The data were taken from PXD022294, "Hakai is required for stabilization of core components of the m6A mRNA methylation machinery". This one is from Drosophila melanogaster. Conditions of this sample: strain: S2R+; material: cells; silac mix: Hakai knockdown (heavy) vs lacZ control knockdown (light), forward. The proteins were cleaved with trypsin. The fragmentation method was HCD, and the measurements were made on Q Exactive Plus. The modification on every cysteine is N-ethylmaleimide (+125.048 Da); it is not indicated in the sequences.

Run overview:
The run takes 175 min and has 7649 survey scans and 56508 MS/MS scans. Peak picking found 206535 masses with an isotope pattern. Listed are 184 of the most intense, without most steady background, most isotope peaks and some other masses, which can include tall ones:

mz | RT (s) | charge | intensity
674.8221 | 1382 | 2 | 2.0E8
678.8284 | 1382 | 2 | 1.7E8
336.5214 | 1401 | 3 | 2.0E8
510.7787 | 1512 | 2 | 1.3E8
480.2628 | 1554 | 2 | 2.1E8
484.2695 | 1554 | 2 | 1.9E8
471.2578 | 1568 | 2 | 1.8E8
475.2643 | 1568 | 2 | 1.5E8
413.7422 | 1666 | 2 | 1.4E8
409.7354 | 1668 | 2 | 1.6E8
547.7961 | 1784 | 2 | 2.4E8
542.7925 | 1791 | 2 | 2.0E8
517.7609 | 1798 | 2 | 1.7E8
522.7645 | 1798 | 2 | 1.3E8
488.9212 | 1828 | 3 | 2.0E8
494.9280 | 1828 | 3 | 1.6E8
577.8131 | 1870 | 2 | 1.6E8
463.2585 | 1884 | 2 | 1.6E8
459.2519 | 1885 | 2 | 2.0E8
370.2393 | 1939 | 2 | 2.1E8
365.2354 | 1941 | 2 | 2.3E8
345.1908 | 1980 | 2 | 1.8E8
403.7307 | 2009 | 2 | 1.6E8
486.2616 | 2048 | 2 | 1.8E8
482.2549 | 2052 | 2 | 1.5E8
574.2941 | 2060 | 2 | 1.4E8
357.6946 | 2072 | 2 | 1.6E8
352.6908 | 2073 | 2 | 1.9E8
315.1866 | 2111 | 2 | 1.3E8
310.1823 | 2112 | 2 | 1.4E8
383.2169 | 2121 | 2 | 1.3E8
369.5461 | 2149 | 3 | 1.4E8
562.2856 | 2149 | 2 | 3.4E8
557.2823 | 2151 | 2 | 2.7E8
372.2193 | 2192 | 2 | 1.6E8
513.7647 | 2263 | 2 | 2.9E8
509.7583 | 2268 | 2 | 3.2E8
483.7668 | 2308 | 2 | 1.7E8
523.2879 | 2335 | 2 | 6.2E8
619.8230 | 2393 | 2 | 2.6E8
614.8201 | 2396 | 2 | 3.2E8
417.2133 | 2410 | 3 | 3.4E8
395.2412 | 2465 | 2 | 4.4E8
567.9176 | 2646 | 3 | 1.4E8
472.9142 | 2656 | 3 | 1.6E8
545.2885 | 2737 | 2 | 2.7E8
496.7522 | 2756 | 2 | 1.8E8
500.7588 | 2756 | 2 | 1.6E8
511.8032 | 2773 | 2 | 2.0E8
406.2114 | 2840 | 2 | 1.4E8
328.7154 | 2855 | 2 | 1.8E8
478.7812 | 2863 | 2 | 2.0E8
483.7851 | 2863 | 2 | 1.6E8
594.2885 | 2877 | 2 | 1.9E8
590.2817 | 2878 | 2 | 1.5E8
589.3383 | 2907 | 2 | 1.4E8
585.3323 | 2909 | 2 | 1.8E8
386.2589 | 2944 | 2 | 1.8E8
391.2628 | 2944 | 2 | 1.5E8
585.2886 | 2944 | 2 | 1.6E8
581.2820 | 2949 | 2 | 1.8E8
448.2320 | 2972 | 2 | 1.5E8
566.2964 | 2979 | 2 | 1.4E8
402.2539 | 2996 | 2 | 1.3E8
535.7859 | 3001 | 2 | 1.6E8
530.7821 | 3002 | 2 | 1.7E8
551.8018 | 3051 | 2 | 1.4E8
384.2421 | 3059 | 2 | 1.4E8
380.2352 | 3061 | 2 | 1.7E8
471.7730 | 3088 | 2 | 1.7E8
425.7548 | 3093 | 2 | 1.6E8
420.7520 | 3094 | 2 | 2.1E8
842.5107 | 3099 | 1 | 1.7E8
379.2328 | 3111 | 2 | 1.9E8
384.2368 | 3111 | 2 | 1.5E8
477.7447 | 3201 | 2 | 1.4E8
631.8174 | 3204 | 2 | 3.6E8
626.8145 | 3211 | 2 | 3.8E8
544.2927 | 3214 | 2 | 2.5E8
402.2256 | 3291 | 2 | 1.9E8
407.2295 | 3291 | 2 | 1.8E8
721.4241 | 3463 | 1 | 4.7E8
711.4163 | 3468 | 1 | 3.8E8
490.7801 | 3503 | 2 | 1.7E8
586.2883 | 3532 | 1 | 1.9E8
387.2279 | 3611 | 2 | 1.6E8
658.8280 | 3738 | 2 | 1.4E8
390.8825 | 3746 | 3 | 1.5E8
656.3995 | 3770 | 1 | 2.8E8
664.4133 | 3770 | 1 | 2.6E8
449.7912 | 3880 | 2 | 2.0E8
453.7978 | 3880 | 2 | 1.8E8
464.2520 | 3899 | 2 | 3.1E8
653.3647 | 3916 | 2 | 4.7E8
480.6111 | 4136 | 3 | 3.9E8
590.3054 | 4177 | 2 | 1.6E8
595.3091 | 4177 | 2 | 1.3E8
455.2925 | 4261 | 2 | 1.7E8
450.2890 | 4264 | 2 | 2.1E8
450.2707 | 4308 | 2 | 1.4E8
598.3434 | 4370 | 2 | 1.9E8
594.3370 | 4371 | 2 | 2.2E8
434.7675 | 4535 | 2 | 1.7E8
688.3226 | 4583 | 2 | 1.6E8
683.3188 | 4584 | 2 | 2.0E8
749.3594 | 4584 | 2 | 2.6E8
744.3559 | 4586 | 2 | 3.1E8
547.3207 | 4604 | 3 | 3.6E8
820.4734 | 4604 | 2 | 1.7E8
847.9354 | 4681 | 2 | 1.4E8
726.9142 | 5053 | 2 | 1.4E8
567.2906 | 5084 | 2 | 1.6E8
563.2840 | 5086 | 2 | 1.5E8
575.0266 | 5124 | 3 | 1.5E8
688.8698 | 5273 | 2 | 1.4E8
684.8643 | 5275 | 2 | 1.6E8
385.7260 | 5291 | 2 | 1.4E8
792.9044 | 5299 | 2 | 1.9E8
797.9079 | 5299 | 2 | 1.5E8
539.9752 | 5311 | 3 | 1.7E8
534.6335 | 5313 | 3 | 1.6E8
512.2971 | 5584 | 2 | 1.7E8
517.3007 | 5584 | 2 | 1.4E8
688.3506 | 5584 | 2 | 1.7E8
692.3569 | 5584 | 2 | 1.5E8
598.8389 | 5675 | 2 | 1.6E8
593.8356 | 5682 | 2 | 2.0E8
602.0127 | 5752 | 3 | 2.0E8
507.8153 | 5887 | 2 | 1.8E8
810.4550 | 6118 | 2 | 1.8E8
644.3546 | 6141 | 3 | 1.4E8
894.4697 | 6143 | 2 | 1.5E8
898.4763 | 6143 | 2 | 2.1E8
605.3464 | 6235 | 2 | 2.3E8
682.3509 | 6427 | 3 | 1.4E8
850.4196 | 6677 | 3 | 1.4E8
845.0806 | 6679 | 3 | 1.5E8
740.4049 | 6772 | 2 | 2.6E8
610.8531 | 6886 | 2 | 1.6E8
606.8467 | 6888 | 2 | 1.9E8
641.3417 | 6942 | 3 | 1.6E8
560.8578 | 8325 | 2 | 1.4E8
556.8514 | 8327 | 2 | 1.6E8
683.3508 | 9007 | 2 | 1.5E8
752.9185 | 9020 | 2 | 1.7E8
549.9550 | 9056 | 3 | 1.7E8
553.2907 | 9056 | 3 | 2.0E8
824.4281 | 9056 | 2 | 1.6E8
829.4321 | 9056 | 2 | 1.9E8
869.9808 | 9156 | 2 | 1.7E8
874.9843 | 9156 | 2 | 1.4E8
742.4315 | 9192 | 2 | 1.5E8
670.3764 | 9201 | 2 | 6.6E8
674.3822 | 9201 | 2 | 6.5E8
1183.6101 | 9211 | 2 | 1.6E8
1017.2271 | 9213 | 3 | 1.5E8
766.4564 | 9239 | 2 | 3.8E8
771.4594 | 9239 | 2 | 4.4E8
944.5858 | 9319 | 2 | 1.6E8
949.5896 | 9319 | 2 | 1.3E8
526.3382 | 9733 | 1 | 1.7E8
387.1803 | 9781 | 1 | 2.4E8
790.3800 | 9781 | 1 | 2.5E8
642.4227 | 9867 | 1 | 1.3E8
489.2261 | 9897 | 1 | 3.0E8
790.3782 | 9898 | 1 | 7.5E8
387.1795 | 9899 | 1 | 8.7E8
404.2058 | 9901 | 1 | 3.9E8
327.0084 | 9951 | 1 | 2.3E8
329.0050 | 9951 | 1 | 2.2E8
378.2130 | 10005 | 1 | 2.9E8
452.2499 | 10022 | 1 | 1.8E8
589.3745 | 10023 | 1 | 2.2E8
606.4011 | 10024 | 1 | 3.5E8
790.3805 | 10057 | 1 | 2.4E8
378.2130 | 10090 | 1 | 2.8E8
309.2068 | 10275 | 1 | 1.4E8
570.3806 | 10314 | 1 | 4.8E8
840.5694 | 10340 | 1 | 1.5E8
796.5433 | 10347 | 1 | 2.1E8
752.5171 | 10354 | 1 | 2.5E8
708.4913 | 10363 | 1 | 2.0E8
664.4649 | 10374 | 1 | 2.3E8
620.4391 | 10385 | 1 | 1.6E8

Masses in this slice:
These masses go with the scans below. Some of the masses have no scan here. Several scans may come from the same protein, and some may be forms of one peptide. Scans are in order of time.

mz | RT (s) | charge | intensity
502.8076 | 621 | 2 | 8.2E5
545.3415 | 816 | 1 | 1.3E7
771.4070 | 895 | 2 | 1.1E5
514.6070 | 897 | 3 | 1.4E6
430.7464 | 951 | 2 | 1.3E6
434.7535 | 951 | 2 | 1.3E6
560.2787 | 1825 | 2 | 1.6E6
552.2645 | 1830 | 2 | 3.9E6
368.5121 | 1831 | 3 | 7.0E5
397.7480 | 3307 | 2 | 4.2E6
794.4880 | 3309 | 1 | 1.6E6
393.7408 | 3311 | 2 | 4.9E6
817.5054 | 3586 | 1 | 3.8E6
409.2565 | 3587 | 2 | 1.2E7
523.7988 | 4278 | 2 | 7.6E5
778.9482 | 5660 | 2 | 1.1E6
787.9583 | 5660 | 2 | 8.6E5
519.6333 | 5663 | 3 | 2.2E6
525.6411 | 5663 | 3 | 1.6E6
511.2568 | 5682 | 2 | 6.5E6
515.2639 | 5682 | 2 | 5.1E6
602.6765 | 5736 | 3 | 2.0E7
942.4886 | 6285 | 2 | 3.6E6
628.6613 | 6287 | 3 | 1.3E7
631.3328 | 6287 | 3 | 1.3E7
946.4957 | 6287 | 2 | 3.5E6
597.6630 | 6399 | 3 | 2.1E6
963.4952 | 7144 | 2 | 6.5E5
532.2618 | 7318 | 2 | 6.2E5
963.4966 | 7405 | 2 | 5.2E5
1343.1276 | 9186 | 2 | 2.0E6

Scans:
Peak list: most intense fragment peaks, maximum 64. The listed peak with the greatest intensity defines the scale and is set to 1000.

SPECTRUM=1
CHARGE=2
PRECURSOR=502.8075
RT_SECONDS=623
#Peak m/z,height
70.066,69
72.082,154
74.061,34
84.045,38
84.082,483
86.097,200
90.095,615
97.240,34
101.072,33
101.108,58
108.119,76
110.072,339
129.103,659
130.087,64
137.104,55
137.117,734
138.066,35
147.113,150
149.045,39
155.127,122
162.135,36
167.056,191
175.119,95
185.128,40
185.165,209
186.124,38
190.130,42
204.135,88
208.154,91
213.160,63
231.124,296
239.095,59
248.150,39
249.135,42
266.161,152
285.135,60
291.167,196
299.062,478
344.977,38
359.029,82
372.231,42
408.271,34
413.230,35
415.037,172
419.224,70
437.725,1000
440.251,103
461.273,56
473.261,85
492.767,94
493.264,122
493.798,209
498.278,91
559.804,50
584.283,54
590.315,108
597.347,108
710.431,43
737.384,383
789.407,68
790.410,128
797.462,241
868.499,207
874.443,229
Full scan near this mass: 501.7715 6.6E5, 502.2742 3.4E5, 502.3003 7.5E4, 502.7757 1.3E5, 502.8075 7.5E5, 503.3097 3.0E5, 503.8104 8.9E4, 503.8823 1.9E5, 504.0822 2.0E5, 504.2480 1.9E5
Best candidate: K[+8.0142]ASIVTNQK[+8.0142] - highly likely, 85%
Source protein: Ribosomal protein S6 kinase (S6k, Q94533)
Annotation: {"immonium V": 72.082, "immonium T": 74.061, "immonium Q-NH3": 84.045, "immonium L/I": 86.097, "immonium Q": 101.072, "y1-H2O+": 137.117, "y1+": 155.127, "b2+": 208.154, "y2-NH3+": 266.161, "b4+": 408.271, "p-H2O++": 493.798, "y4+": 498.278, "y5+": 597.347, "y6+": 710.431, "y7+": 797.462, "y8+": 868.499}

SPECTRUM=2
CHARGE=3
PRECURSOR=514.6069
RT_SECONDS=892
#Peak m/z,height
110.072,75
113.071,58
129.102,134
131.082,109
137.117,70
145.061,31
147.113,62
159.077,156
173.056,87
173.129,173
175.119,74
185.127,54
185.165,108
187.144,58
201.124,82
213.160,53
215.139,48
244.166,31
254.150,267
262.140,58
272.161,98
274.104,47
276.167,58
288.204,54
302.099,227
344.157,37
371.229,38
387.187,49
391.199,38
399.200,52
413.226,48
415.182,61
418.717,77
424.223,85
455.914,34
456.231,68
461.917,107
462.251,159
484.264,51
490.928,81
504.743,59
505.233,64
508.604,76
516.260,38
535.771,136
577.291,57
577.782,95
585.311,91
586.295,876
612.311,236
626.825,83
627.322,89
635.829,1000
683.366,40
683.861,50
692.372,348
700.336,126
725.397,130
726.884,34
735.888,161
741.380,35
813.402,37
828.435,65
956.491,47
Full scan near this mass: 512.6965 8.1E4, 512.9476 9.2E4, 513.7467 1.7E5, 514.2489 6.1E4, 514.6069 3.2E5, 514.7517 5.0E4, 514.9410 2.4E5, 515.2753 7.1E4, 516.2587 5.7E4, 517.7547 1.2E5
Best candidate: ASIVTNQKDTAHTR - almost certain, 99%
Source protein: Ribosomal protein S6 kinase (S6k, Q94533)
Annotation: {"immonium H": 110.072, "a2+": 131.082, "b2+": 159.077, "internal SI-CO": 173.129, "y1+": 175.119, "internal IV-CO": 185.165, "internal SI": 201.124, "internal IV": 213.160, "a3+": 244.166, "b3-H2O+": 254.150, "b3+": 272.161, "y2+": 276.167, "internal TNQ": 344.157, "b4+": 371.229, "y3+": 413.226, "y11+++": 424.223, "y12+++": 461.917, "y12+++ iso1": 462.251, "y4+": 484.264, "y13+++": 490.928, "p-H2O+++": 508.604, "y9++": 535.771, "y10-H2O++": 577.291, "y10-NH3++": 577.782, "y5+": 585.311, "y10++": 586.295, "y11-H2O++": 626.825, "y11-NH3++": 627.322, "y11++": 635.829, "y12-H2O++": 683.366, "y12-NH3++": 683.861, "y12++": 692.372, "y6+": 700.336, "y13-H2O++": 726.884, "y13++": 735.888, "y7+": 828.435, "y8+": 956.491}

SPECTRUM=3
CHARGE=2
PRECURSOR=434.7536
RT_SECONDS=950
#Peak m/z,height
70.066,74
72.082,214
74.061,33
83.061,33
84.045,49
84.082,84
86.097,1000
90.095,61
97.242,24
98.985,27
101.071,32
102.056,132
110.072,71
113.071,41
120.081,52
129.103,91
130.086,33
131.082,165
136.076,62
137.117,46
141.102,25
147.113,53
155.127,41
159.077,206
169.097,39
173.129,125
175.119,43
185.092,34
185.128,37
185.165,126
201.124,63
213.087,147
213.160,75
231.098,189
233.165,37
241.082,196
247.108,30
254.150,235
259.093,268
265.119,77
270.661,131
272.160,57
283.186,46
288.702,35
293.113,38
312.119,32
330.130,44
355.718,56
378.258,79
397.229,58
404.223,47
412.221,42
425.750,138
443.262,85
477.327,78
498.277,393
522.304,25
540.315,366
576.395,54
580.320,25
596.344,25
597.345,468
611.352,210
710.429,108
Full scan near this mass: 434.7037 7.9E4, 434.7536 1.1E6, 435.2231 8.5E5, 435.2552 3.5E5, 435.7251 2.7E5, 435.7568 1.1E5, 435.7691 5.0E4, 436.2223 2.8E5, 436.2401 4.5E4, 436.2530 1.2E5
Relative to scan 1, this peptide measures about 136.11 Da lighter. Recurring here: scan 1's y1+, y4+, y5+ and y6+. Moved by the same mass: that scan's b4+ to 272.160 (b3+ here).
Best candidate: ASIVTNQK[+8.0142] - almost certain, 99%
Source protein: Ribosomal protein S6 kinase (S6k, Q94533)
Annotation: {"immonium V": 72.082, "immonium T": 74.061, "immonium Q-NH3": 84.045, "immonium L/I": 86.097, "immonium Q": 101.071, "a2+": 131.082, "y1-H2O+": 137.117, "y1+": 155.127, "b2+": 159.077, "internal SI-CO": 173.129, "internal IV-CO": 185.165, "internal SI": 201.124, "internal IV": 213.160, "b3-H2O+": 254.150, "b3+": 272.160, "y2+": 283.186, "y6++": 355.718, "y3+": 397.229, "p-H2O++": 425.750, "y4+": 498.277, "y5-NH3+": 580.320, "y5+": 597.345, "y6+": 710.429}

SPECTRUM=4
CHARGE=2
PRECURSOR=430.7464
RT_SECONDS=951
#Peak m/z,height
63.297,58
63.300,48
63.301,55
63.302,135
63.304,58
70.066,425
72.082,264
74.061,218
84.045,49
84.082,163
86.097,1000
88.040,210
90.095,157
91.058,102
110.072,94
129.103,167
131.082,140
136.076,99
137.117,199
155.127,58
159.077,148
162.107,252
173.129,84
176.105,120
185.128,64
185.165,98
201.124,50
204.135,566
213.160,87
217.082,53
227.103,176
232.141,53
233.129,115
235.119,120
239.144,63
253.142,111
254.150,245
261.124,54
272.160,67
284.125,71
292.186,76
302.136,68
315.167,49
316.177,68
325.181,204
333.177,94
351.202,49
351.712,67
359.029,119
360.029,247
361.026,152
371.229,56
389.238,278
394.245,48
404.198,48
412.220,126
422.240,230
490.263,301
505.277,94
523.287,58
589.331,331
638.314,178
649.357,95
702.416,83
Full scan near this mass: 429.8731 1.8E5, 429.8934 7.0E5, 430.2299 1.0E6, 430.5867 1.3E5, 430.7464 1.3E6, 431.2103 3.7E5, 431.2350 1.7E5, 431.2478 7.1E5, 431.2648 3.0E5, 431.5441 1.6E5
Relative to scan 3, this peptide measures about 8.01 Da lighter. Shared peaks include that scan's b2+ and b3+. Moved by the same mass, divided by the ion's charge: scan 3's y4+ to 490.263, y5+ to 589.331, y6+ to 702.416, y6++ to 351.712.
Best candidate: ASIVTNQK - highly likely, 85%
Source protein: Ribosomal protein S6 kinase (S6k, Q94533)
Annotation: {"immonium V": 72.082, "immonium T": 74.061, "immonium Q-NH3": 84.045, "immonium K-NH3": 84.082, "immonium L/I": 86.097, "y1-H2O+": 129.103, "a2+": 131.082, "b2+": 159.077, "b3-H2O+": 254.150, "b3+": 272.160, "internal VTN": 315.167, "y6++": 351.712, "b4+": 371.229, "y4+": 490.263, "y5+": 589.331, "y6+": 702.416}

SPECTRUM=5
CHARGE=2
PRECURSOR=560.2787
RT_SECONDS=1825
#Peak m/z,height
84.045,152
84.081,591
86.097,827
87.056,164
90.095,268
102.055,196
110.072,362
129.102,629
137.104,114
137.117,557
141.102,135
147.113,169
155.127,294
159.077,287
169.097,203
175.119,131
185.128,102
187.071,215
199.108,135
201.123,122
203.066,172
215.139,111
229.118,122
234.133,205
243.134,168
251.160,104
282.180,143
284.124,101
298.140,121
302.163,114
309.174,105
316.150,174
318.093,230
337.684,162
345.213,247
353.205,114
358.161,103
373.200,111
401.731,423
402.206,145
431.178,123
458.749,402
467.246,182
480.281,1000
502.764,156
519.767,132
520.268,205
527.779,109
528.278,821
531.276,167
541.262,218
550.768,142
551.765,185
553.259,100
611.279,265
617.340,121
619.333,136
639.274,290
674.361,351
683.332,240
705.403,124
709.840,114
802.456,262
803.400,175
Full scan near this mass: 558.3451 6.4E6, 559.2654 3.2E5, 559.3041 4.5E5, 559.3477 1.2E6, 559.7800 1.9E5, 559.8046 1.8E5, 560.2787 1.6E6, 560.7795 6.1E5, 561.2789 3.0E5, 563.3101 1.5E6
Best candidate: DANK[+8.0142]YFAM[+15.9949]K[+8.0142] - highly likely, 90%
Source protein: Ribosomal protein S6 kinase (S6k, Q94533)
Annotation: {"immonium N": 87.056, "y1-H2O+": 137.117, "y1+": 155.127, "a2+": 159.077, "b2+": 187.071, "y2+": 302.163, "y3+": 373.200, "y7++": 467.246, "y8++": 502.764, "y4+": 520.268, "p-CH4SO++": 528.278, "p-NH3++": 551.765, "y5-CH4SO+": 619.333, "y5+": 683.332}

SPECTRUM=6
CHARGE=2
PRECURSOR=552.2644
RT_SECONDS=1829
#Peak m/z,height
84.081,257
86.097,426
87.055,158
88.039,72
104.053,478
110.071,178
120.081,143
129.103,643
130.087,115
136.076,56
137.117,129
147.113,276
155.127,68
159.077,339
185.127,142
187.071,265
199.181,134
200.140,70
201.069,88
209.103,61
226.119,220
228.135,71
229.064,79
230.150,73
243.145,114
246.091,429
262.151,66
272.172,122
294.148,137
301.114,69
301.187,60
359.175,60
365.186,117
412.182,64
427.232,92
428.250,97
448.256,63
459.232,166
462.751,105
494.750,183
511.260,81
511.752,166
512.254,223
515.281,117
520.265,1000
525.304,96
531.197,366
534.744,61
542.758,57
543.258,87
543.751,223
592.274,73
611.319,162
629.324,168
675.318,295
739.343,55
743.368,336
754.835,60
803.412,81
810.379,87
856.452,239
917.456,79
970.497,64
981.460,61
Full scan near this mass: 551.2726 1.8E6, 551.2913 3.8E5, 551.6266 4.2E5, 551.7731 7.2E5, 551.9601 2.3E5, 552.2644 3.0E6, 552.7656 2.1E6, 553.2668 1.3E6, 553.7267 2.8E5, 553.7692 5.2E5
Relative to scan 5, this peptide measures about 16.03 Da lighter. The peaks in common include scan 5's b2+. Moved by the same mass, divided by the ion's charge: scan 5's y7++ to 459.232, y8++ to 494.750.
Best candidate: DANKYFAM[+15.9949]K - almost certain, 99%
Source protein: Ribosomal protein S6 kinase (S6k, Q94533)
Annotation: {"immonium K-NH3": 84.081, "immonium N": 87.055, "a1+": 88.039, "immonium M": 104.053, "immonium F": 120.081, "y1-H2O+": 129.103, "y1-NH3+": 130.087, "immonium Y": 136.076, "y1+": 147.113, "a2+": 159.077, "b2+": 187.071, "y2-CH4SO+": 230.150, "y2+": 294.148, "b3+": 301.114, "y3-CH4SO+": 301.187, "y3+": 365.186, "b4-NH3+": 412.182, "y7-CH4SO++": 427.232, "y4-CH4SO+": 448.256, "y7++": 459.232, "y8-CH4SO++": 462.751, "y8++": 494.750, "y4+": 512.254, "p-CH4SO++": 520.265, "p-H2O++": 543.258, "p-NH3++": 543.751, "b5+": 592.274, "y5-CH4SO+": 611.319, "y5+": 675.318, "b6+": 739.343, "y6+": 803.412, "b7+": 810.379, "y7+": 917.456}

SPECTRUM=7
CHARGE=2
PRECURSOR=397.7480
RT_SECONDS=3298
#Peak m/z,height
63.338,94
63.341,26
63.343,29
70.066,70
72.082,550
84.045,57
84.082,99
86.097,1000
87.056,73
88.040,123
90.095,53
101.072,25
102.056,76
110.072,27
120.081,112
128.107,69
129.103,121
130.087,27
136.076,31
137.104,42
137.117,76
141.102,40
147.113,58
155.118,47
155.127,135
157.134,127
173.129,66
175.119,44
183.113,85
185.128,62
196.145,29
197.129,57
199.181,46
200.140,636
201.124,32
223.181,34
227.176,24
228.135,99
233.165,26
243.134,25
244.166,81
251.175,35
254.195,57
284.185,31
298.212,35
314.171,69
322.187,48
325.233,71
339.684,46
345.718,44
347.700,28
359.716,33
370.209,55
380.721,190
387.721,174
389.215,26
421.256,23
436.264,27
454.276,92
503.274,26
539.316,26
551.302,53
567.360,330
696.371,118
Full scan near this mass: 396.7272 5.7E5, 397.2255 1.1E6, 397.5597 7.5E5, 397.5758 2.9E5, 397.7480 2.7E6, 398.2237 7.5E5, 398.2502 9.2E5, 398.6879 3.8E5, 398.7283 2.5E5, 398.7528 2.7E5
Best candidate: NILEAVK[+8.0142] - almost certain, 98%
Source protein: Ribosomal protein S6 kinase (S6k, Q94533)
Annotation: {"immonium V": 72.082, "immonium E-H2O": 84.045, "immonium L/I": 86.097, "a1+": 87.056, "immonium E": 102.056, "y1-H2O+": 137.117, "y1+": 155.127, "internal IL-CO": 199.181, "a2+": 200.140, "internal IL": 227.176, "b2+": 228.135, "internal LE": 243.134, "y2+": 254.195, "y5++": 284.185, "internal LEA": 314.171, "y3+": 325.233, "y4-H2O+": 436.264, "y4+": 454.276, "y5+": 567.360}

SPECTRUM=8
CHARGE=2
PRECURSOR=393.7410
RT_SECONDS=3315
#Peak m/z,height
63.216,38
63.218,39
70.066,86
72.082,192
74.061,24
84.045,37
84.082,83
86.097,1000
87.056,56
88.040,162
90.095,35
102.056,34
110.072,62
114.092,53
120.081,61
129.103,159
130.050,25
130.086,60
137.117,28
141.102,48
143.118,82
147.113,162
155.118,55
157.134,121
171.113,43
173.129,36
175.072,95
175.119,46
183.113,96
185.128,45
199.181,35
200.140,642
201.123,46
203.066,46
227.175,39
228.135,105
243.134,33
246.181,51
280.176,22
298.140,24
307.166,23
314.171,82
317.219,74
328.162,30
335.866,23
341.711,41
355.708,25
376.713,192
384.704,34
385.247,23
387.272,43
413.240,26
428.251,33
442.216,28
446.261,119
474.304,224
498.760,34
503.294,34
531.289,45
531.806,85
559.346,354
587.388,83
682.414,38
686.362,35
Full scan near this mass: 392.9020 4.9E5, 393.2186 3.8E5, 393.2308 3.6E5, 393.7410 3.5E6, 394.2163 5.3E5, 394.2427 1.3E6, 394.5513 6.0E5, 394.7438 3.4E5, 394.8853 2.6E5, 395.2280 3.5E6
Relative to scan 7, this peptide measures about 8.01 Da lighter. Recurring here: that scan's b2+. Shifted by that mass: that scan's y1+ to 147.113, y2+ to 246.181, y3+ to 317.219, y4+ to 446.261, y5+ to 559.346.
Best candidate: NILEAVK - more likely than not, 80%
Source protein: Ribosomal protein S6 kinase (S6k, Q94533), if the peptide is right
Annotation: {"immonium V": 72.082, "immonium E-H2O": 84.045, "immonium K-NH3": 84.082, "immonium L/I": 86.097, "a1+": 87.056, "immonium E": 102.056, "y1-H2O+": 129.103, "y1-NH3+": 130.086, "internal AV-CO": 143.118, "y1+": 147.113, "internal AV": 171.113, "internal IL-CO": 199.181, "a2+": 200.140, "internal IL": 227.175, "b2+": 228.135, "internal LE": 243.134, "y2+": 246.181, "y5++": 280.176, "internal LEA": 314.171, "y3+": 317.219, "internal LEAV": 413.240, "y4-H2O+": 428.251, "y4+": 446.261, "y5+": 559.346}

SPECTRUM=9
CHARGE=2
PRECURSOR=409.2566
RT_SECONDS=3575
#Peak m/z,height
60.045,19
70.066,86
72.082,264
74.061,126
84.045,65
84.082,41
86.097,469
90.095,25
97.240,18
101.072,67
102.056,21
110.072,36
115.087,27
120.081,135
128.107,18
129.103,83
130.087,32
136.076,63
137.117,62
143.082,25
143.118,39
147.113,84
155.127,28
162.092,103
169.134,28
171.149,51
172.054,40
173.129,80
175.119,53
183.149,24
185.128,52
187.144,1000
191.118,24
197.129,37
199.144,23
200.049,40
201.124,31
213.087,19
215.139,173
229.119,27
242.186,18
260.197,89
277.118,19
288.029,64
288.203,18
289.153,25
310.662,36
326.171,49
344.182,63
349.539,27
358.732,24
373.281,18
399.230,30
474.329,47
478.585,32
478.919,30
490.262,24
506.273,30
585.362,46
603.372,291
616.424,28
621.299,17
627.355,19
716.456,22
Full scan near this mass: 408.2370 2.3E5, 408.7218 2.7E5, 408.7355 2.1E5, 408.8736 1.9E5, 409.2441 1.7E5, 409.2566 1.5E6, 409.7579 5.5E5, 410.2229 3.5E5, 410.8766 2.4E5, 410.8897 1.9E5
Best candidate: TIETILK - almost certain, 99%
Source protein: Ribosomal protein S6 kinase (S6k, Q94533)
Annotation: {"a1+": 74.061, "immonium E-H2O": 84.045, "immonium K-NH3": 84.082, "immonium L/I": 86.097, "immonium E": 102.056, "y1-H2O+": 129.103, "y1-NH3+": 130.087, "y1+": 147.113, "a2+": 187.144, "b2-H2O+": 197.129, "b2+": 215.139, "y2-H2O+": 242.186, "y2+": 260.197, "b3-H2O+": 326.171, "b3+": 344.182, "y6++": 358.732, "y3+": 373.281, "y4+": 474.329, "y5-H2O+": 585.362, "y5+": 603.372, "y6+": 716.456}

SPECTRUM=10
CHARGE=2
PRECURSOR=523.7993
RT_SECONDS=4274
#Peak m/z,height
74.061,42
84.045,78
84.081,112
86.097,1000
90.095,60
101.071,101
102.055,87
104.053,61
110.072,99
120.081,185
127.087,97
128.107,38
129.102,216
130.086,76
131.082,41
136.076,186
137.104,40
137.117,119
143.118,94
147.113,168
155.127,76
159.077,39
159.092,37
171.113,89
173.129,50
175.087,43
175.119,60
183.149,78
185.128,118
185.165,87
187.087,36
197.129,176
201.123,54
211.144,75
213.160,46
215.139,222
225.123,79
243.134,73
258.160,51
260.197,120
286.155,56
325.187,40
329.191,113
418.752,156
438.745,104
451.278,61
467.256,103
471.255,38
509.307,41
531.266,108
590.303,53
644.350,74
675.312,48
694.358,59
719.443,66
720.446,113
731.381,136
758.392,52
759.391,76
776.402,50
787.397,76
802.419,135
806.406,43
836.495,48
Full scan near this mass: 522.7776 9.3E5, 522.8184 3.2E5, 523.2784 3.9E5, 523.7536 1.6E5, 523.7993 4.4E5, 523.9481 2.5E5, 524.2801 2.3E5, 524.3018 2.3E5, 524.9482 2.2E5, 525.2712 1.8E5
Best candidate: LGPKDFELK - highly likely, 95%
Source protein: Ribosomal protein S6 kinase (S6k, Q94533)
Annotation: {"immonium E-H2O": 84.045, "immonium K-NH3": 84.081, "immonium L/I": 86.097, "immonium E": 102.055, "immonium F": 120.081, "y1-H2O+": 129.102, "y1-NH3+": 130.086, "a2+": 143.118, "y1+": 147.113, "b2+": 171.113, "y2+": 260.197, "y7++": 438.745, "y8++": 467.256, "b7+": 787.397}

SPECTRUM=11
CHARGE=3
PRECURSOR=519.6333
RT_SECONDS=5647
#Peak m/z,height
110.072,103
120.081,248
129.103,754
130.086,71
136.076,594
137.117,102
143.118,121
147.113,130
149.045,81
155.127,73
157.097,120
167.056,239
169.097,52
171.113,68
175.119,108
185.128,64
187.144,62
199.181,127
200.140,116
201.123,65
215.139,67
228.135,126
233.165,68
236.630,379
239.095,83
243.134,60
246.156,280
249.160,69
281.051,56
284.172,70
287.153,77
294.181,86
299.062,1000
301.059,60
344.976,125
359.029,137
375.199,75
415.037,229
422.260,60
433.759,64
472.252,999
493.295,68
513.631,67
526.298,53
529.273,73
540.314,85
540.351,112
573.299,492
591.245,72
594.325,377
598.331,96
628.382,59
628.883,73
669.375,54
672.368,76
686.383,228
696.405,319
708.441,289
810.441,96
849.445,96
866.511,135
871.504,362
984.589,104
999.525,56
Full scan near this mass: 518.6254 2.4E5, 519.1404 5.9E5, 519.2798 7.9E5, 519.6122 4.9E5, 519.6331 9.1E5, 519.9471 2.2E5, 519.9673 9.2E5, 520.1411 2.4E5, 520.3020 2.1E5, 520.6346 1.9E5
Best candidate: AKLNLPAYLTPEAR - almost certain, 99%
Source protein: Ribosomal protein S6 kinase (S6k, Q94533)
Annotation: {"immonium Y": 136.076, "internal PA": 169.097, "y1+": 175.119, "internal LT-CO": 187.144, "b2+": 200.140, "internal LT": 215.139, "internal LN": 228.135, "y4++": 236.630, "y2+": 246.156, "y5++": 287.153, "y3+": 375.199, "y4+": 472.252, "p-H2O+++": 513.631, "b5+": 540.351, "y5+": 573.299, "y6+": 686.383, "b7+": 708.441, "y7+": 849.445, "b8+": 871.504, "b9+": 984.589, "y9-H2O+": 999.525}
Further peaks fit a co-eluting peptide: M[+15.9949]TDLGGVGLGLELHK, charge 3, m/z 519.28; its peaks: y1+ 147.113, y2+ 284.172, y4+ 526.298, b6+ 591.245, y6+ 696.405, y8+ 866.511

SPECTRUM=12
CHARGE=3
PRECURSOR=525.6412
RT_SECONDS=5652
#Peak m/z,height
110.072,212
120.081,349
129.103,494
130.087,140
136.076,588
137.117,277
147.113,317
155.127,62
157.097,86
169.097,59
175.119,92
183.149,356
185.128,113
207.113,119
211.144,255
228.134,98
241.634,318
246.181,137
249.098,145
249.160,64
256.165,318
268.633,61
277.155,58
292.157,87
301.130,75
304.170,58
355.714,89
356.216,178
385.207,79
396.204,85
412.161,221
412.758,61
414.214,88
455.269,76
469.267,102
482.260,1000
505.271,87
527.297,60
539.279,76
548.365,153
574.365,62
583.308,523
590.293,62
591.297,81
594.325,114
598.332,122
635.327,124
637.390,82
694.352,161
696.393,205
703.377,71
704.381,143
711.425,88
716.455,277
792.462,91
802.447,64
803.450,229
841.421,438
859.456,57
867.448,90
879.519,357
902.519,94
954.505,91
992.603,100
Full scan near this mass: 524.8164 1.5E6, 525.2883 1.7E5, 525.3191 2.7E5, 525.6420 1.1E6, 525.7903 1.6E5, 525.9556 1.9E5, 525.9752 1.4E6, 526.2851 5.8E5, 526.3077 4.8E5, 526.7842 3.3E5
Best candidate: AK[+8.0142]LNLPAYLTPEAR[+10.0083] - almost certain, 99%
Source protein: Ribosomal protein S6 kinase (S6k, Q94533)
Annotation: {"immonium Y": 136.076, "y1+": 185.128, "y4++": 241.634, "y2+": 256.165, "y5++": 292.157, "y3+": 385.207, "y4+": 482.260, "y9-H2O++": 505.271, "b5+": 548.365, "y5+": 583.308, "y6+": 696.393, "b7+": 716.455, "y7+": 859.456, "b8+": 879.519, "b9+": 992.603}

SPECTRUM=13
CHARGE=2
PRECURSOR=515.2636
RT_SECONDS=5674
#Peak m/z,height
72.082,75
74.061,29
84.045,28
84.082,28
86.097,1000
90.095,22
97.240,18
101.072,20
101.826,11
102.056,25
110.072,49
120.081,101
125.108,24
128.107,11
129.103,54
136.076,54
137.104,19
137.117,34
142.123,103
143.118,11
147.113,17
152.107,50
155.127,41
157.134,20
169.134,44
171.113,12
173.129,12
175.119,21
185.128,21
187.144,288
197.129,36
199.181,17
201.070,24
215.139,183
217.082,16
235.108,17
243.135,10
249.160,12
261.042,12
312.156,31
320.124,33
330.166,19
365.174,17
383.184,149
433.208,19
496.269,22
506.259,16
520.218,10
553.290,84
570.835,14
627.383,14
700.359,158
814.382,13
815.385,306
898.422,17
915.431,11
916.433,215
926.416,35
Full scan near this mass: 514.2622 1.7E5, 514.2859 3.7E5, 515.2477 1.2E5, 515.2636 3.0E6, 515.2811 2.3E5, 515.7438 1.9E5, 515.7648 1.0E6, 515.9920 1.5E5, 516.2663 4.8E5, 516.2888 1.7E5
Best candidate: LTDFGLCK[+8.0142] - almost certain, 99%
Source protein: Ribosomal protein S6 kinase (S6k, Q94533)
Annotation: {"immonium T": 74.061, "immonium L/I": 86.097, "immonium F": 120.081, "y1-H2O+": 137.117, "internal GL-CO": 143.118, "y1+": 155.127, "internal GL": 171.113, "a2+": 187.144, "b2-H2O+": 197.129, "b2+": 215.139, "internal TD": 217.082, "b3-H2O+": 312.156, "internal DFG": 320.124, "b3+": 330.166, "y2-H2O+": 365.174, "y2+": 383.184, "internal DFGL": 433.208, "y3+": 496.269, "p-H2O++": 506.259, "y4+": 553.290, "y5+": 700.359, "y6+": 815.385, "y7-H2O+": 898.422, "y7+": 916.433}

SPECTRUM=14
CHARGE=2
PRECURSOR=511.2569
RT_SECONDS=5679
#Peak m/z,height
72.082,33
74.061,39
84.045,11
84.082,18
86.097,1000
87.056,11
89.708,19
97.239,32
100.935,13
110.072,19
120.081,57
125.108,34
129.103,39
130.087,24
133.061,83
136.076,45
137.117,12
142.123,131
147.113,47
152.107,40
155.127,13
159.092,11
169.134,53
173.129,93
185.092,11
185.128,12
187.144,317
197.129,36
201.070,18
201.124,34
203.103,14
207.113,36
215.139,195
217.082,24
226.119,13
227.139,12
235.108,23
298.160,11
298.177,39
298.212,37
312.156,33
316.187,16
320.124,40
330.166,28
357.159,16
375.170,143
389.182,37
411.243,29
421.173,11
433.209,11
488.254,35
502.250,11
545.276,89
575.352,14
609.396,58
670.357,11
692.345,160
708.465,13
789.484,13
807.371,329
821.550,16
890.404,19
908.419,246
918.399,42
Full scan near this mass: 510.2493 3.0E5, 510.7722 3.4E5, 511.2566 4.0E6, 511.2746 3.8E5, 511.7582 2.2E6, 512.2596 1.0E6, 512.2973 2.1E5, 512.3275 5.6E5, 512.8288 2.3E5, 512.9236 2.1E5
Relative to scan 13, the neutral mass is about 8.01 Da lighter. Shared peaks include that scan's b2+ and b3+. Shifted by that mass: scan 13's y1+ to 147.113, y2+ to 375.170, y3+ to 488.254, y4+ to 545.276, y5+ to 692.345.
Best candidate: LTDFGLCK - almost certain, 99%
Source protein: Ribosomal protein S6 kinase (S6k, Q94533)
Annotation: {"immonium T": 74.061, "immonium K-NH3": 84.082, "immonium L/I": 86.097, "immonium F": 120.081, "y1-H2O+": 129.103, "y1-NH3+": 130.087, "y1+": 147.113, "a2+": 187.144, "b2-H2O+": 197.129, "b2+": 215.139, "internal TD": 217.082, "b3-H2O+": 312.156, "internal DFG": 320.124, "b3+": 330.166, "y2-H2O+": 357.159, "y2+": 375.170, "internal TDFG": 421.173, "internal DFGL": 433.209, "y3+": 488.254, "p-H2O++": 502.250, "y4+": 545.276, "y5+": 692.345, "y6+": 807.371, "y7-H2O+": 890.404, "y7+": 908.419}

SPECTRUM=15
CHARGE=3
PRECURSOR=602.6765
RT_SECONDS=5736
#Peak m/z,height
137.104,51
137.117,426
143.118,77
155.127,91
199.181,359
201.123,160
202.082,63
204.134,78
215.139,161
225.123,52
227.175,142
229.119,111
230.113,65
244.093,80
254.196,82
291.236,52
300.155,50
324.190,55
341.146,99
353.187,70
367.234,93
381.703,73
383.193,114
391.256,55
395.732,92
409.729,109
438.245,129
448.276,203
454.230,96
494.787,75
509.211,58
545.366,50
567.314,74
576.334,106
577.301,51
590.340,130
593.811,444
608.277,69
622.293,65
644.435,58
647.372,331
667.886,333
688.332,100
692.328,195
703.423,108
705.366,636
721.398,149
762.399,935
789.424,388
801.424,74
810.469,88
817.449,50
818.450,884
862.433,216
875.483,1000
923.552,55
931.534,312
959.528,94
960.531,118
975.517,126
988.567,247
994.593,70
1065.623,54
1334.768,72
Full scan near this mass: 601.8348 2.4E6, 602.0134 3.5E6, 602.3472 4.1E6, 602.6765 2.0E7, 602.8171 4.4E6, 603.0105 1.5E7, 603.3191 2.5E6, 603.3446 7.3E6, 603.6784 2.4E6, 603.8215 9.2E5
Best candidate: DLK[+8.0142]PENILLDAQGHVK[+8.0142] - almost certain, 99%
Source protein: Ribosomal protein S6 kinase (S6k, Q94533)
Annotation: {"y1-H2O+": 137.117, "y1+": 155.127, "internal IL-CO": 199.181, "a2+": 201.123, "internal IL": 227.175, "b2+": 229.119, "internal EN": 244.093, "y2+": 254.196, "internal LDA": 300.155, "y6++": 324.190, "internal PEN": 341.146, "b6++": 353.187, "y7++": 381.703, "y3+": 391.256, "b7++": 409.729, "y8++": 438.245, "y4+": 448.276, "internal PENI": 454.230, "y9++": 494.787, "internal PENIL": 567.314, "y5+": 576.334, "y6+": 647.372, "b6+": 705.366, "y13++": 721.398, "y7+": 762.399, "b7-NH3+": 801.424, "b15-H2O++": 817.449, "b7+": 818.450, "y8+": 875.483, "b8+": 931.534, "y9+": 988.567}

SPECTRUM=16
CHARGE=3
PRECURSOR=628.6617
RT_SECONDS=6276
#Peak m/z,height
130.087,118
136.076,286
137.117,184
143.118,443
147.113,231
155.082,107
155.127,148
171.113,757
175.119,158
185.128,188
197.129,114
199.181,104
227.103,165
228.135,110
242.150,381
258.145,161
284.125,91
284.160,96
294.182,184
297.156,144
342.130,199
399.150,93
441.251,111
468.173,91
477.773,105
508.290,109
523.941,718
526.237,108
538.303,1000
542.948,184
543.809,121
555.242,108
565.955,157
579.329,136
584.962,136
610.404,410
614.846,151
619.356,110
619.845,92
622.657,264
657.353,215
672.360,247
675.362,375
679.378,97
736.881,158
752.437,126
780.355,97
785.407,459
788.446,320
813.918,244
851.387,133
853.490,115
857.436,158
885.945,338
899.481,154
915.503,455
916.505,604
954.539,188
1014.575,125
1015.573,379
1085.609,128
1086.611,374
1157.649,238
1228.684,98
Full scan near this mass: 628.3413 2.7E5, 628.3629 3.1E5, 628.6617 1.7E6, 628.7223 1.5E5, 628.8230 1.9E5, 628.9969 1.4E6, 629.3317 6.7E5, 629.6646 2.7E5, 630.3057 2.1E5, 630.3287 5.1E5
Best candidate: LGSGPEDAAAVQIHPFFK - almost certain, 99%
Source protein: Ribosomal protein S6 kinase (S6k, Q94533)
Annotation: {"y1-NH3+": 130.087, "a2+": 143.118, "y1+": 147.113, "internal GP": 155.082, "b2+": 171.113, "internal PE": 227.103, "internal VQ": 228.135, "internal QI": 242.150, "b3+": 258.145, "internal GPE": 284.125, "y2+": 294.182, "b4-H2O+": 297.156, "internal PED": 342.130, "internal GPED": 399.150, "y3+": 441.251, "y8++": 508.290, "y4+": 538.303, "y15+++": 542.948, "y9++": 543.809, "internal PEDAAA": 555.242, "y10++": 579.329, "y11++": 614.846, "p-H2O+++": 622.657, "y12++": 672.360, "y5+": 675.362, "y13++": 736.881, "b9-H2O+": 780.355, "y14++": 785.407, "y6+": 788.446, "y15++": 813.918, "b10-H2O+": 851.387, "y16++": 857.436, "y17++": 885.945, "y7-NH3+": 899.481, "y7+": 916.505, "y8+": 1015.573, "y9+": 1086.611, "y10+": 1157.649, "y11+": 1228.684}

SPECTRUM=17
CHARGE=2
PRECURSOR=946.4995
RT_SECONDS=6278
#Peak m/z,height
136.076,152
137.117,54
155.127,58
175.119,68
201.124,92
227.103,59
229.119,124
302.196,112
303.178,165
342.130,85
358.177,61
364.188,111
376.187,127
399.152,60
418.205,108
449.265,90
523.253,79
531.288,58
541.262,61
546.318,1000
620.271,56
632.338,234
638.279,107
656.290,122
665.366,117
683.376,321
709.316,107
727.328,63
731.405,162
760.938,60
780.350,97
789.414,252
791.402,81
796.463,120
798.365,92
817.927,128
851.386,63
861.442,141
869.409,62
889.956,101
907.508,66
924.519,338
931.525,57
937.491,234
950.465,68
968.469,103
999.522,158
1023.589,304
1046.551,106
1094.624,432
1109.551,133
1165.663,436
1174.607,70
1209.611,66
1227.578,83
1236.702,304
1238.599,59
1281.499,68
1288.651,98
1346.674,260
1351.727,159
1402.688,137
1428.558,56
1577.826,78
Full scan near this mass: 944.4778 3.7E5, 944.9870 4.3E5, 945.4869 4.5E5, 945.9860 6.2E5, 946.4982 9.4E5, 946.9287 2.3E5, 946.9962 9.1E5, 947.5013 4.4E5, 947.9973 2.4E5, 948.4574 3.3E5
Compared with scan 16, this peptide measures about 8.02 Da heavier. Shifted by that mass: that scan's y2+ to 302.196, y3+ to 449.265, y4+ to 546.318, y5+ to 683.376, y6+ to 796.463.
Best candidate: LGSGPEDAAAVQIHPFFK[+8.0142] - almost certain, 99%
Source protein: Ribosomal protein S6 kinase (S6k, Q94533)
Annotation: {"y1-H2O+": 137.117, "y1+": 155.127, "internal PE": 227.103, "y2+": 302.196, "internal PED": 342.130, "internal GPED": 399.152, "y3+": 449.265, "b6-H2O+": 523.253, "b6+": 541.262, "y4+": 546.318, "b7-H2O+": 638.279, "b7+": 656.290, "y5+": 683.376, "b8-H2O+": 709.316, "b8+": 727.328, "b9-H2O+": 780.350, "y14++": 789.414, "y6+": 796.463, "b9+": 798.365, "y15++": 817.927, "b10-H2O+": 851.386, "y16++": 861.442, "b10+": 869.409, "y17++": 889.956, "y7+": 924.519, "p-H2O++": 937.491, "b11-H2O+": 950.465, "b11+": 968.469, "y8+": 1023.589, "y9+": 1094.624, "y10+": 1165.663, "b13+": 1209.611, "y11+": 1236.702, "b14+": 1346.674, "y12+": 1351.727, "y14+": 1577.826}

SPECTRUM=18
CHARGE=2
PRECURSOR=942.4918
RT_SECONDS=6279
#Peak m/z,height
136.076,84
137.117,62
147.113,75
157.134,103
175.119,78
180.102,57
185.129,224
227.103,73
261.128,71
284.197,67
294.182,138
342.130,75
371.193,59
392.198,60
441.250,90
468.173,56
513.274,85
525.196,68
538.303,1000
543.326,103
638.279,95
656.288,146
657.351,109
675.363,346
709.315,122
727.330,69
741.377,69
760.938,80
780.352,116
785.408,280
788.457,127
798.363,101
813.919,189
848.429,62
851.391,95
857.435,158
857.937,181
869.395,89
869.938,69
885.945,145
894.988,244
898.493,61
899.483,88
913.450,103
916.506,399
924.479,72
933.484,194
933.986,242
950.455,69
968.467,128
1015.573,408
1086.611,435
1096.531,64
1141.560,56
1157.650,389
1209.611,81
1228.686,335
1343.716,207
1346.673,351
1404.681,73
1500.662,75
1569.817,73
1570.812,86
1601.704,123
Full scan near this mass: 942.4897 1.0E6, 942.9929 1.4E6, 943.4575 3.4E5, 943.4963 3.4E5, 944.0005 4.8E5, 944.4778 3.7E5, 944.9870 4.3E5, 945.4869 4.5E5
Same neutral mass as scan 16, in a different charge state and at about the same time. Recurring here: that scan's y8+, y9+, y10+, y11+, y14++, y15++, y16++ and y17++.
Best candidate: LGSGPEDAAAVQIHPFFK - almost certain, 99%
Source protein: Ribosomal protein S6 kinase (S6k, Q94533)
Annotation: {"y1+": 147.113, "internal PE": 227.103, "y2+": 294.182, "internal PED": 342.130, "internal PFF": 392.198, "y3+": 441.250, "y4+": 538.303, "b7-H2O+": 638.279, "b7+": 656.288, "y5+": 675.363, "b8-H2O+": 709.315, "b8+": 727.330, "b9-H2O+": 780.352, "y14++": 785.408, "b9+": 798.363, "y15++": 813.919, "y16-H2O++": 848.429, "b10-H2O+": 851.391, "y16++": 857.435, "y16++ iso1": 857.937, "b10+": 869.395, "y17++": 885.945, "y7-NH3+": 899.483, "y7+": 916.506, "p-H2O++": 933.484, "p-H2O++ iso1": 933.986, "b11-H2O+": 950.455, "b11+": 968.467, "y8+": 1015.573, "y9+": 1086.611, "b12+": 1096.531, "y10+": 1157.650, "b13+": 1209.611, "y11+": 1228.686, "y12+": 1343.716, "b14+": 1346.673, "y14+": 1569.817, "y14+ iso1": 1570.812}

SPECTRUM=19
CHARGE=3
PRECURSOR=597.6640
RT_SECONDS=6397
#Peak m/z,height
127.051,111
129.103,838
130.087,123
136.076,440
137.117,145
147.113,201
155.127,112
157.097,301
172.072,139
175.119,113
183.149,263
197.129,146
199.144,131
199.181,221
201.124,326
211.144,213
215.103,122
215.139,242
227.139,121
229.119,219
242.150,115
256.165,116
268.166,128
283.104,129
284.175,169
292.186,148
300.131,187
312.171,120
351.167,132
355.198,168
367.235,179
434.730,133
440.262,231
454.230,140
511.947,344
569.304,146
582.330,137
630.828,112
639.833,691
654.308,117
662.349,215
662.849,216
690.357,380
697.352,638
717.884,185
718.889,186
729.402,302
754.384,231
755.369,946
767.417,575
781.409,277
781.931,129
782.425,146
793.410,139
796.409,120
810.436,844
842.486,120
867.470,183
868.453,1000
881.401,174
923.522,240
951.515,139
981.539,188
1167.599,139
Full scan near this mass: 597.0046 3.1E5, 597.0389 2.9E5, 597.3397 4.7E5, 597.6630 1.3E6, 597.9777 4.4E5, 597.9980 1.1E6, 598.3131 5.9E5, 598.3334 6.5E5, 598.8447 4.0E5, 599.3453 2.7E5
Best candidate: DLKPENILLDAQ[+0.9840]GHVK - almost certain, 98%
Source protein: Ribosomal protein S6 kinase (S6k, Q94533)
Annotation: {"y1-H2O+": 129.103, "y1-NH3+": 130.087, "y1+": 147.113, "a2+": 201.124, "b2+": 229.119, "internal KPE": 355.198, "y8++": 434.730, "y4+": 440.262, "internal PENI": 454.230, "y5+": 569.304, "b6+": 697.352, "y13++": 717.884, "y7+": 755.369, "y14++": 781.931, "y14++ iso1": 782.425, "b7-NH3+": 793.410, "b7+": 810.436, "y8+": 868.453, "b8+": 923.522, "y9+": 981.539}

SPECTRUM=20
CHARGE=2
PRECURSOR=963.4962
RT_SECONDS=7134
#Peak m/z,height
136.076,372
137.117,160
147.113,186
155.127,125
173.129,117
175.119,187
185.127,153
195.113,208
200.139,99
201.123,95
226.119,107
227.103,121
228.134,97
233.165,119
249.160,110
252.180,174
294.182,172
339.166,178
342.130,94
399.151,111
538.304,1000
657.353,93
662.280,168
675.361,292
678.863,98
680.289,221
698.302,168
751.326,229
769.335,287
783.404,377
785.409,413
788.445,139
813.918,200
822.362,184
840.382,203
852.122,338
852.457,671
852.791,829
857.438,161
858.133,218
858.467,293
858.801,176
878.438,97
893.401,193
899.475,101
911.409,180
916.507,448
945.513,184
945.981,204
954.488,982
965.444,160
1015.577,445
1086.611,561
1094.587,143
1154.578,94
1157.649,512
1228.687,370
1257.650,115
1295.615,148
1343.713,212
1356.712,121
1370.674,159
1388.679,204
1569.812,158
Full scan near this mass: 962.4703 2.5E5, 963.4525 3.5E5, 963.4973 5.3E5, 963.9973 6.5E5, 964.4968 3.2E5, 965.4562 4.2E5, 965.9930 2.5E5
Best candidate: [+42.0106]-LGSGPEDAAAVQIHPFFK - about even, 40%
Source protein: Ribosomal protein S6 kinase (S6k, Q94533), if the peptide is right
Annotation: {"y1+": 147.113, "a2+": 185.127, "b2-H2O+": 195.113, "internal VQ-CO": 200.139, "internal PE": 227.103, "internal VQ": 228.134, "y2+": 294.182, "b4-H2O+": 339.166, "internal PED": 342.130, "internal GPED": 399.151, "y4+": 538.304, "y5+": 675.361, "b7-H2O+": 680.289, "b7+": 698.302, "b8-H2O+": 751.326, "b8+": 769.335, "y14++": 785.409, "y6+": 788.445, "y15++": 813.918, "b9-H2O+": 822.362, "b9+": 840.382, "y16++": 857.438, "b10-H2O+": 893.401, "y7-NH3+": 899.475, "b10+": 911.409, "y7+": 916.507, "p-H2O++": 954.488, "y8+": 1015.577, "y9+": 1086.611, "y10+": 1157.649, "y11+": 1228.687, "y12+": 1343.713, "b14-H2O+": 1370.674, "b14+": 1388.679, "y14+": 1569.812}

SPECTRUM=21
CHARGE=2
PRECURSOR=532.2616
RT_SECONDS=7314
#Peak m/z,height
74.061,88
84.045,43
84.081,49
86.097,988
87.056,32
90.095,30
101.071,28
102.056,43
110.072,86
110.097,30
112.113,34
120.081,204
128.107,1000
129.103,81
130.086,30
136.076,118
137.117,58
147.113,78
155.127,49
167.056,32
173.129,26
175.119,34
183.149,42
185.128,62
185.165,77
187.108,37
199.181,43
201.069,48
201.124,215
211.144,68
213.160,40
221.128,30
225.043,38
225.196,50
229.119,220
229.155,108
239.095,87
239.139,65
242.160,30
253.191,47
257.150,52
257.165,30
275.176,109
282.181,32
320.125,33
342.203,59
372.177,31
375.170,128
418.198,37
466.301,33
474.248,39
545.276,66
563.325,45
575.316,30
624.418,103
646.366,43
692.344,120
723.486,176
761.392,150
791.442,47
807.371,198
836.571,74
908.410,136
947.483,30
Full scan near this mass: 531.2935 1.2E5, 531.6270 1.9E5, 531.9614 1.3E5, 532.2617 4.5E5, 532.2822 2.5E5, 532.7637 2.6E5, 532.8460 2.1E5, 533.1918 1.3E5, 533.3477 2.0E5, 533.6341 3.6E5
Relative to scan 14, the neutral mass is about 42.01 Da heavier. Shared peaks include that scan's y1+, y2+, y4+, y5+, y6+ and y7+. Moved by the same mass: that scan's b2+ to 257.150, b3+ to 372.177.
Best candidate: [+42.0106]-LTDFGLCK - highly likely, 85%
Source protein: Ribosomal protein S6 kinase (S6k, Q94533)
Annotation: {"immonium T": 74.061, "immonium K-NH3": 84.081, "immonium L/I": 86.097, "immonium F": 120.081, "a1+": 128.107, "y1-H2O+": 129.103, "y1-NH3+": 130.086, "y1+": 147.113, "a2+": 229.155, "b2-H2O+": 239.139, "b2+": 257.150, "internal DFG": 320.125, "b3+": 372.177, "y2+": 375.170, "y4+": 545.276, "y5+": 692.344, "y6+": 807.371, "y7+": 908.410}

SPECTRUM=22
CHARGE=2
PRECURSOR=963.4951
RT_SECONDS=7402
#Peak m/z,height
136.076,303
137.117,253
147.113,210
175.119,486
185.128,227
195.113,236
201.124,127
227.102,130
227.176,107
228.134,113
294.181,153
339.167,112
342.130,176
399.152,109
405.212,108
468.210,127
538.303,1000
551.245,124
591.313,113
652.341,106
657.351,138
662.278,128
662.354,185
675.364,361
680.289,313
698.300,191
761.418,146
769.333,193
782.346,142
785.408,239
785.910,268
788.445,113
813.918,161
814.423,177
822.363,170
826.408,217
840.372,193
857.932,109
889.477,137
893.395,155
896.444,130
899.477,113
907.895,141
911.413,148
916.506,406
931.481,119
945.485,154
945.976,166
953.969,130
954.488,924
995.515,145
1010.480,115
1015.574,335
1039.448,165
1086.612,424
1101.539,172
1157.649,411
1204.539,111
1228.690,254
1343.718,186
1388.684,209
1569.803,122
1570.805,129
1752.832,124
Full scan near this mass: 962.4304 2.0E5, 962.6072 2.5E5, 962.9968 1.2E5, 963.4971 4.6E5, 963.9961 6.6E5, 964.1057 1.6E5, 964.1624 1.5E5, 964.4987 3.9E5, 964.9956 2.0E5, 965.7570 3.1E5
Compared with scan 18, this peptide measures about 42.01 Da heavier. Shared peaks include that scan's y8+, y9+, y10+, y11+, y12+, y14+, y14++ and y15++. Moved by the same mass: that scan's b7+ to 698.300, b8+ to 769.333, b9+ to 840.372, b10+ to 911.413, b11+ to 1010.480.
Best candidate: [+42.0106]-LGSGPEDAAAVQIHPFFK - highly likely, 85%
Source protein: Ribosomal protein S6 kinase (S6k, Q94533)
Annotation: {"y1+": 147.113, "a2+": 185.128, "b2-H2O+": 195.113, "internal PE": 227.102, "internal VQ": 228.134, "y2+": 294.181, "b4-H2O+": 339.167, "internal PED": 342.130, "internal GPED": 399.152, "y4+": 538.303, "y5+": 675.364, "b7-H2O+": 680.289, "b7+": 698.300, "b8+": 769.333, "y14++": 785.408, "y14++ iso1": 785.910, "y6+": 788.445, "y15++": 813.918, "y15++ iso1": 814.423, "b9-H2O+": 822.363, "b9+": 840.372, "b10-H2O+": 893.395, "y7-NH3+": 899.477, "b10+": 911.413, "y7+": 916.506, "p-H2O++": 954.488, "b11+": 1010.480, "y8+": 1015.574, "y9+": 1086.612, "y10+": 1157.649, "y11+": 1228.690, "y12+": 1343.718, "b14+": 1388.684, "y14+": 1569.803, "y14+ iso1": 1570.805}

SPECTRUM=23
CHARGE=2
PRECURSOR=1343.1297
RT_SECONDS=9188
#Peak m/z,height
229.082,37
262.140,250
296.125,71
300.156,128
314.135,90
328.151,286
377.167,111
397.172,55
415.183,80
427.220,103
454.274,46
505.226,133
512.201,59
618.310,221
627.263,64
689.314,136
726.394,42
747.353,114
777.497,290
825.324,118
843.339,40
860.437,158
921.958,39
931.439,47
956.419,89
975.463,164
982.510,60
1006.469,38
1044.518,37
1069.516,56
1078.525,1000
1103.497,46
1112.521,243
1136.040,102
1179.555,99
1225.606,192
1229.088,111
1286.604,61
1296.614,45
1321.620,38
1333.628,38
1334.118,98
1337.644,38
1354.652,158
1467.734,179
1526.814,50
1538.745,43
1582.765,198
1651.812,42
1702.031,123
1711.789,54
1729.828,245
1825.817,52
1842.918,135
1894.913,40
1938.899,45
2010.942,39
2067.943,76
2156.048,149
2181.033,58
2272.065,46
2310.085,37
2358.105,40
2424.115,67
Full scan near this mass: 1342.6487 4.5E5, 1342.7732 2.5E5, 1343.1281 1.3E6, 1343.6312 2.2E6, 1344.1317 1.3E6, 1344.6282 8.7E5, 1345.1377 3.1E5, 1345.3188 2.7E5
Best candidate: [+42.0106]-ADVSDPSELFDLELHDLELQDDK - almost certain, 99%
Source protein: Ribosomal protein S6 kinase (S6k, Q94533)
Annotation: {"b2+": 229.082, "y2+": 262.140, "internal PSE-H2O": 296.125, "a3+": 300.156, "internal PSE": 314.135, "b3+": 328.151, "y3+": 377.167, "b4-H2O+": 397.172, "b4+": 415.183, "internal PSEL": 427.220, "y4+": 505.226, "b5-H2O+": 512.201, "y5+": 618.310, "b6+": 627.263, "internal PSELFD": 689.314, "y6+": 747.353, "b8-H2O+": 825.324, "b8+": 843.339, "y7+": 860.437, "y15++": 921.958, "b9+": 956.419, "y8+": 975.463, "y18-H2O++": 1069.516, "y18++": 1078.525, "b10+": 1103.497, "y9+": 1112.521, "y19++": 1136.040, "y20++": 1179.555, "y10+": 1225.606, "y21++": 1229.088, "y22++": 1286.604, "p-H2O++": 1334.118, "y11+": 1354.652, "y12+": 1467.734, "y13+": 1582.765, "y14+": 1729.828, "b16+": 1825.817, "y15+": 1842.918, "b17+": 1938.899, "b18+": 2067.943, "y18+": 2156.048, "b19+": 2181.033, "y20+": 2358.105, "b21+": 2424.115}

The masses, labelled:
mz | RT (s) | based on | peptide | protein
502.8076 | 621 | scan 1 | K[+8.0142]ASIVTNQK[+8.0142] | S6k
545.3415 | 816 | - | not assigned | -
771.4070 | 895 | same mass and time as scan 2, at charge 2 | ASIVTNQKDTAHTR | S6k
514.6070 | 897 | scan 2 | ASIVTNQKDTAHTR | S6k
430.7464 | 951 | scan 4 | ASIVTNQK | S6k
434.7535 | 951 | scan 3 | ASIVTNQK[+8.0142] | S6k
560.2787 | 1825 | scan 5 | DANK[+8.0142]YFAM[+15.9949]K[+8.0142] | S6k
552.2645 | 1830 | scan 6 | DANKYFAM[+15.9949]K | S6k
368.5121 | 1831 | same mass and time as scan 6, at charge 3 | DANKYFAM[+15.9949]K | S6k
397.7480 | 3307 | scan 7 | NILEAVK[+8.0142] | S6k
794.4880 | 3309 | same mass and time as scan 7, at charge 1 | NILEAVK[+8.0142] | S6k
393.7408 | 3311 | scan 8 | NILEAVK (uncertain) | S6k, if the peptide is right
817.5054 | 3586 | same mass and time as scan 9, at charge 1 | TIETILK | S6k
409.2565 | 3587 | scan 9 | TIETILK | S6k
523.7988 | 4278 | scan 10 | LGPKDFELK | S6k
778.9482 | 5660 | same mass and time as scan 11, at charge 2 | AKLNLPAYLTPEAR | S6k
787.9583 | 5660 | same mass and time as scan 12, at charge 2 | AK[+8.0142]LNLPAYLTPEAR[+10.0083] | S6k
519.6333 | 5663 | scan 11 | AKLNLPAYLTPEAR | S6k
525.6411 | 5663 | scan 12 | AK[+8.0142]LNLPAYLTPEAR[+10.0083] | S6k
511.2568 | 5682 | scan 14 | LTDFGLCK | S6k
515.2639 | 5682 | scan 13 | LTDFGLCK[+8.0142] | S6k
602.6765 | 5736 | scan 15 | DLK[+8.0142]PENILLDAQGHVK[+8.0142] | S6k
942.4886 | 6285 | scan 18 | LGSGPEDAAAVQIHPFFK | S6k
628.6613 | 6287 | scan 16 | LGSGPEDAAAVQIHPFFK | S6k
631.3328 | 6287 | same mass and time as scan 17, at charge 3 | LGSGPEDAAAVQIHPFFK[+8.0142] | S6k
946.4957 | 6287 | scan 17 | LGSGPEDAAAVQIHPFFK[+8.0142] | S6k
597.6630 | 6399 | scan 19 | DLKPENILLDAQ[+0.9840]GHVK | S6k
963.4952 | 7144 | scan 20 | [+42.0106]-LGSGPEDAAAVQIHPFFK (only a guess) | S6k, if the peptide is right
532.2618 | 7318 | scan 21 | [+42.0106]-LTDFGLCK | S6k
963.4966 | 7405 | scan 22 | [+42.0106]-LGSGPEDAAAVQIHPFFK | S6k
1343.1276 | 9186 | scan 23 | [+42.0106]-ADVSDPSELFDLELHDLELQDDK | S6k

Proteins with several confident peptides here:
- Scans 1, 2, 3, 4, 5, 6, 7, 9, 10, 11, 12, 13, 14, 15, 16, 17, 18, 19, 21, 22 and 23: 12 peptides of Ribosomal protein S6 kinase (S6k, Q94533). These scans cover residues 2-24, 72-80, 101-109, 113-127, 131-137, 204-227, 287-307 and 322-339 of its 490 residues. Scans 8 and 20 may belong here too.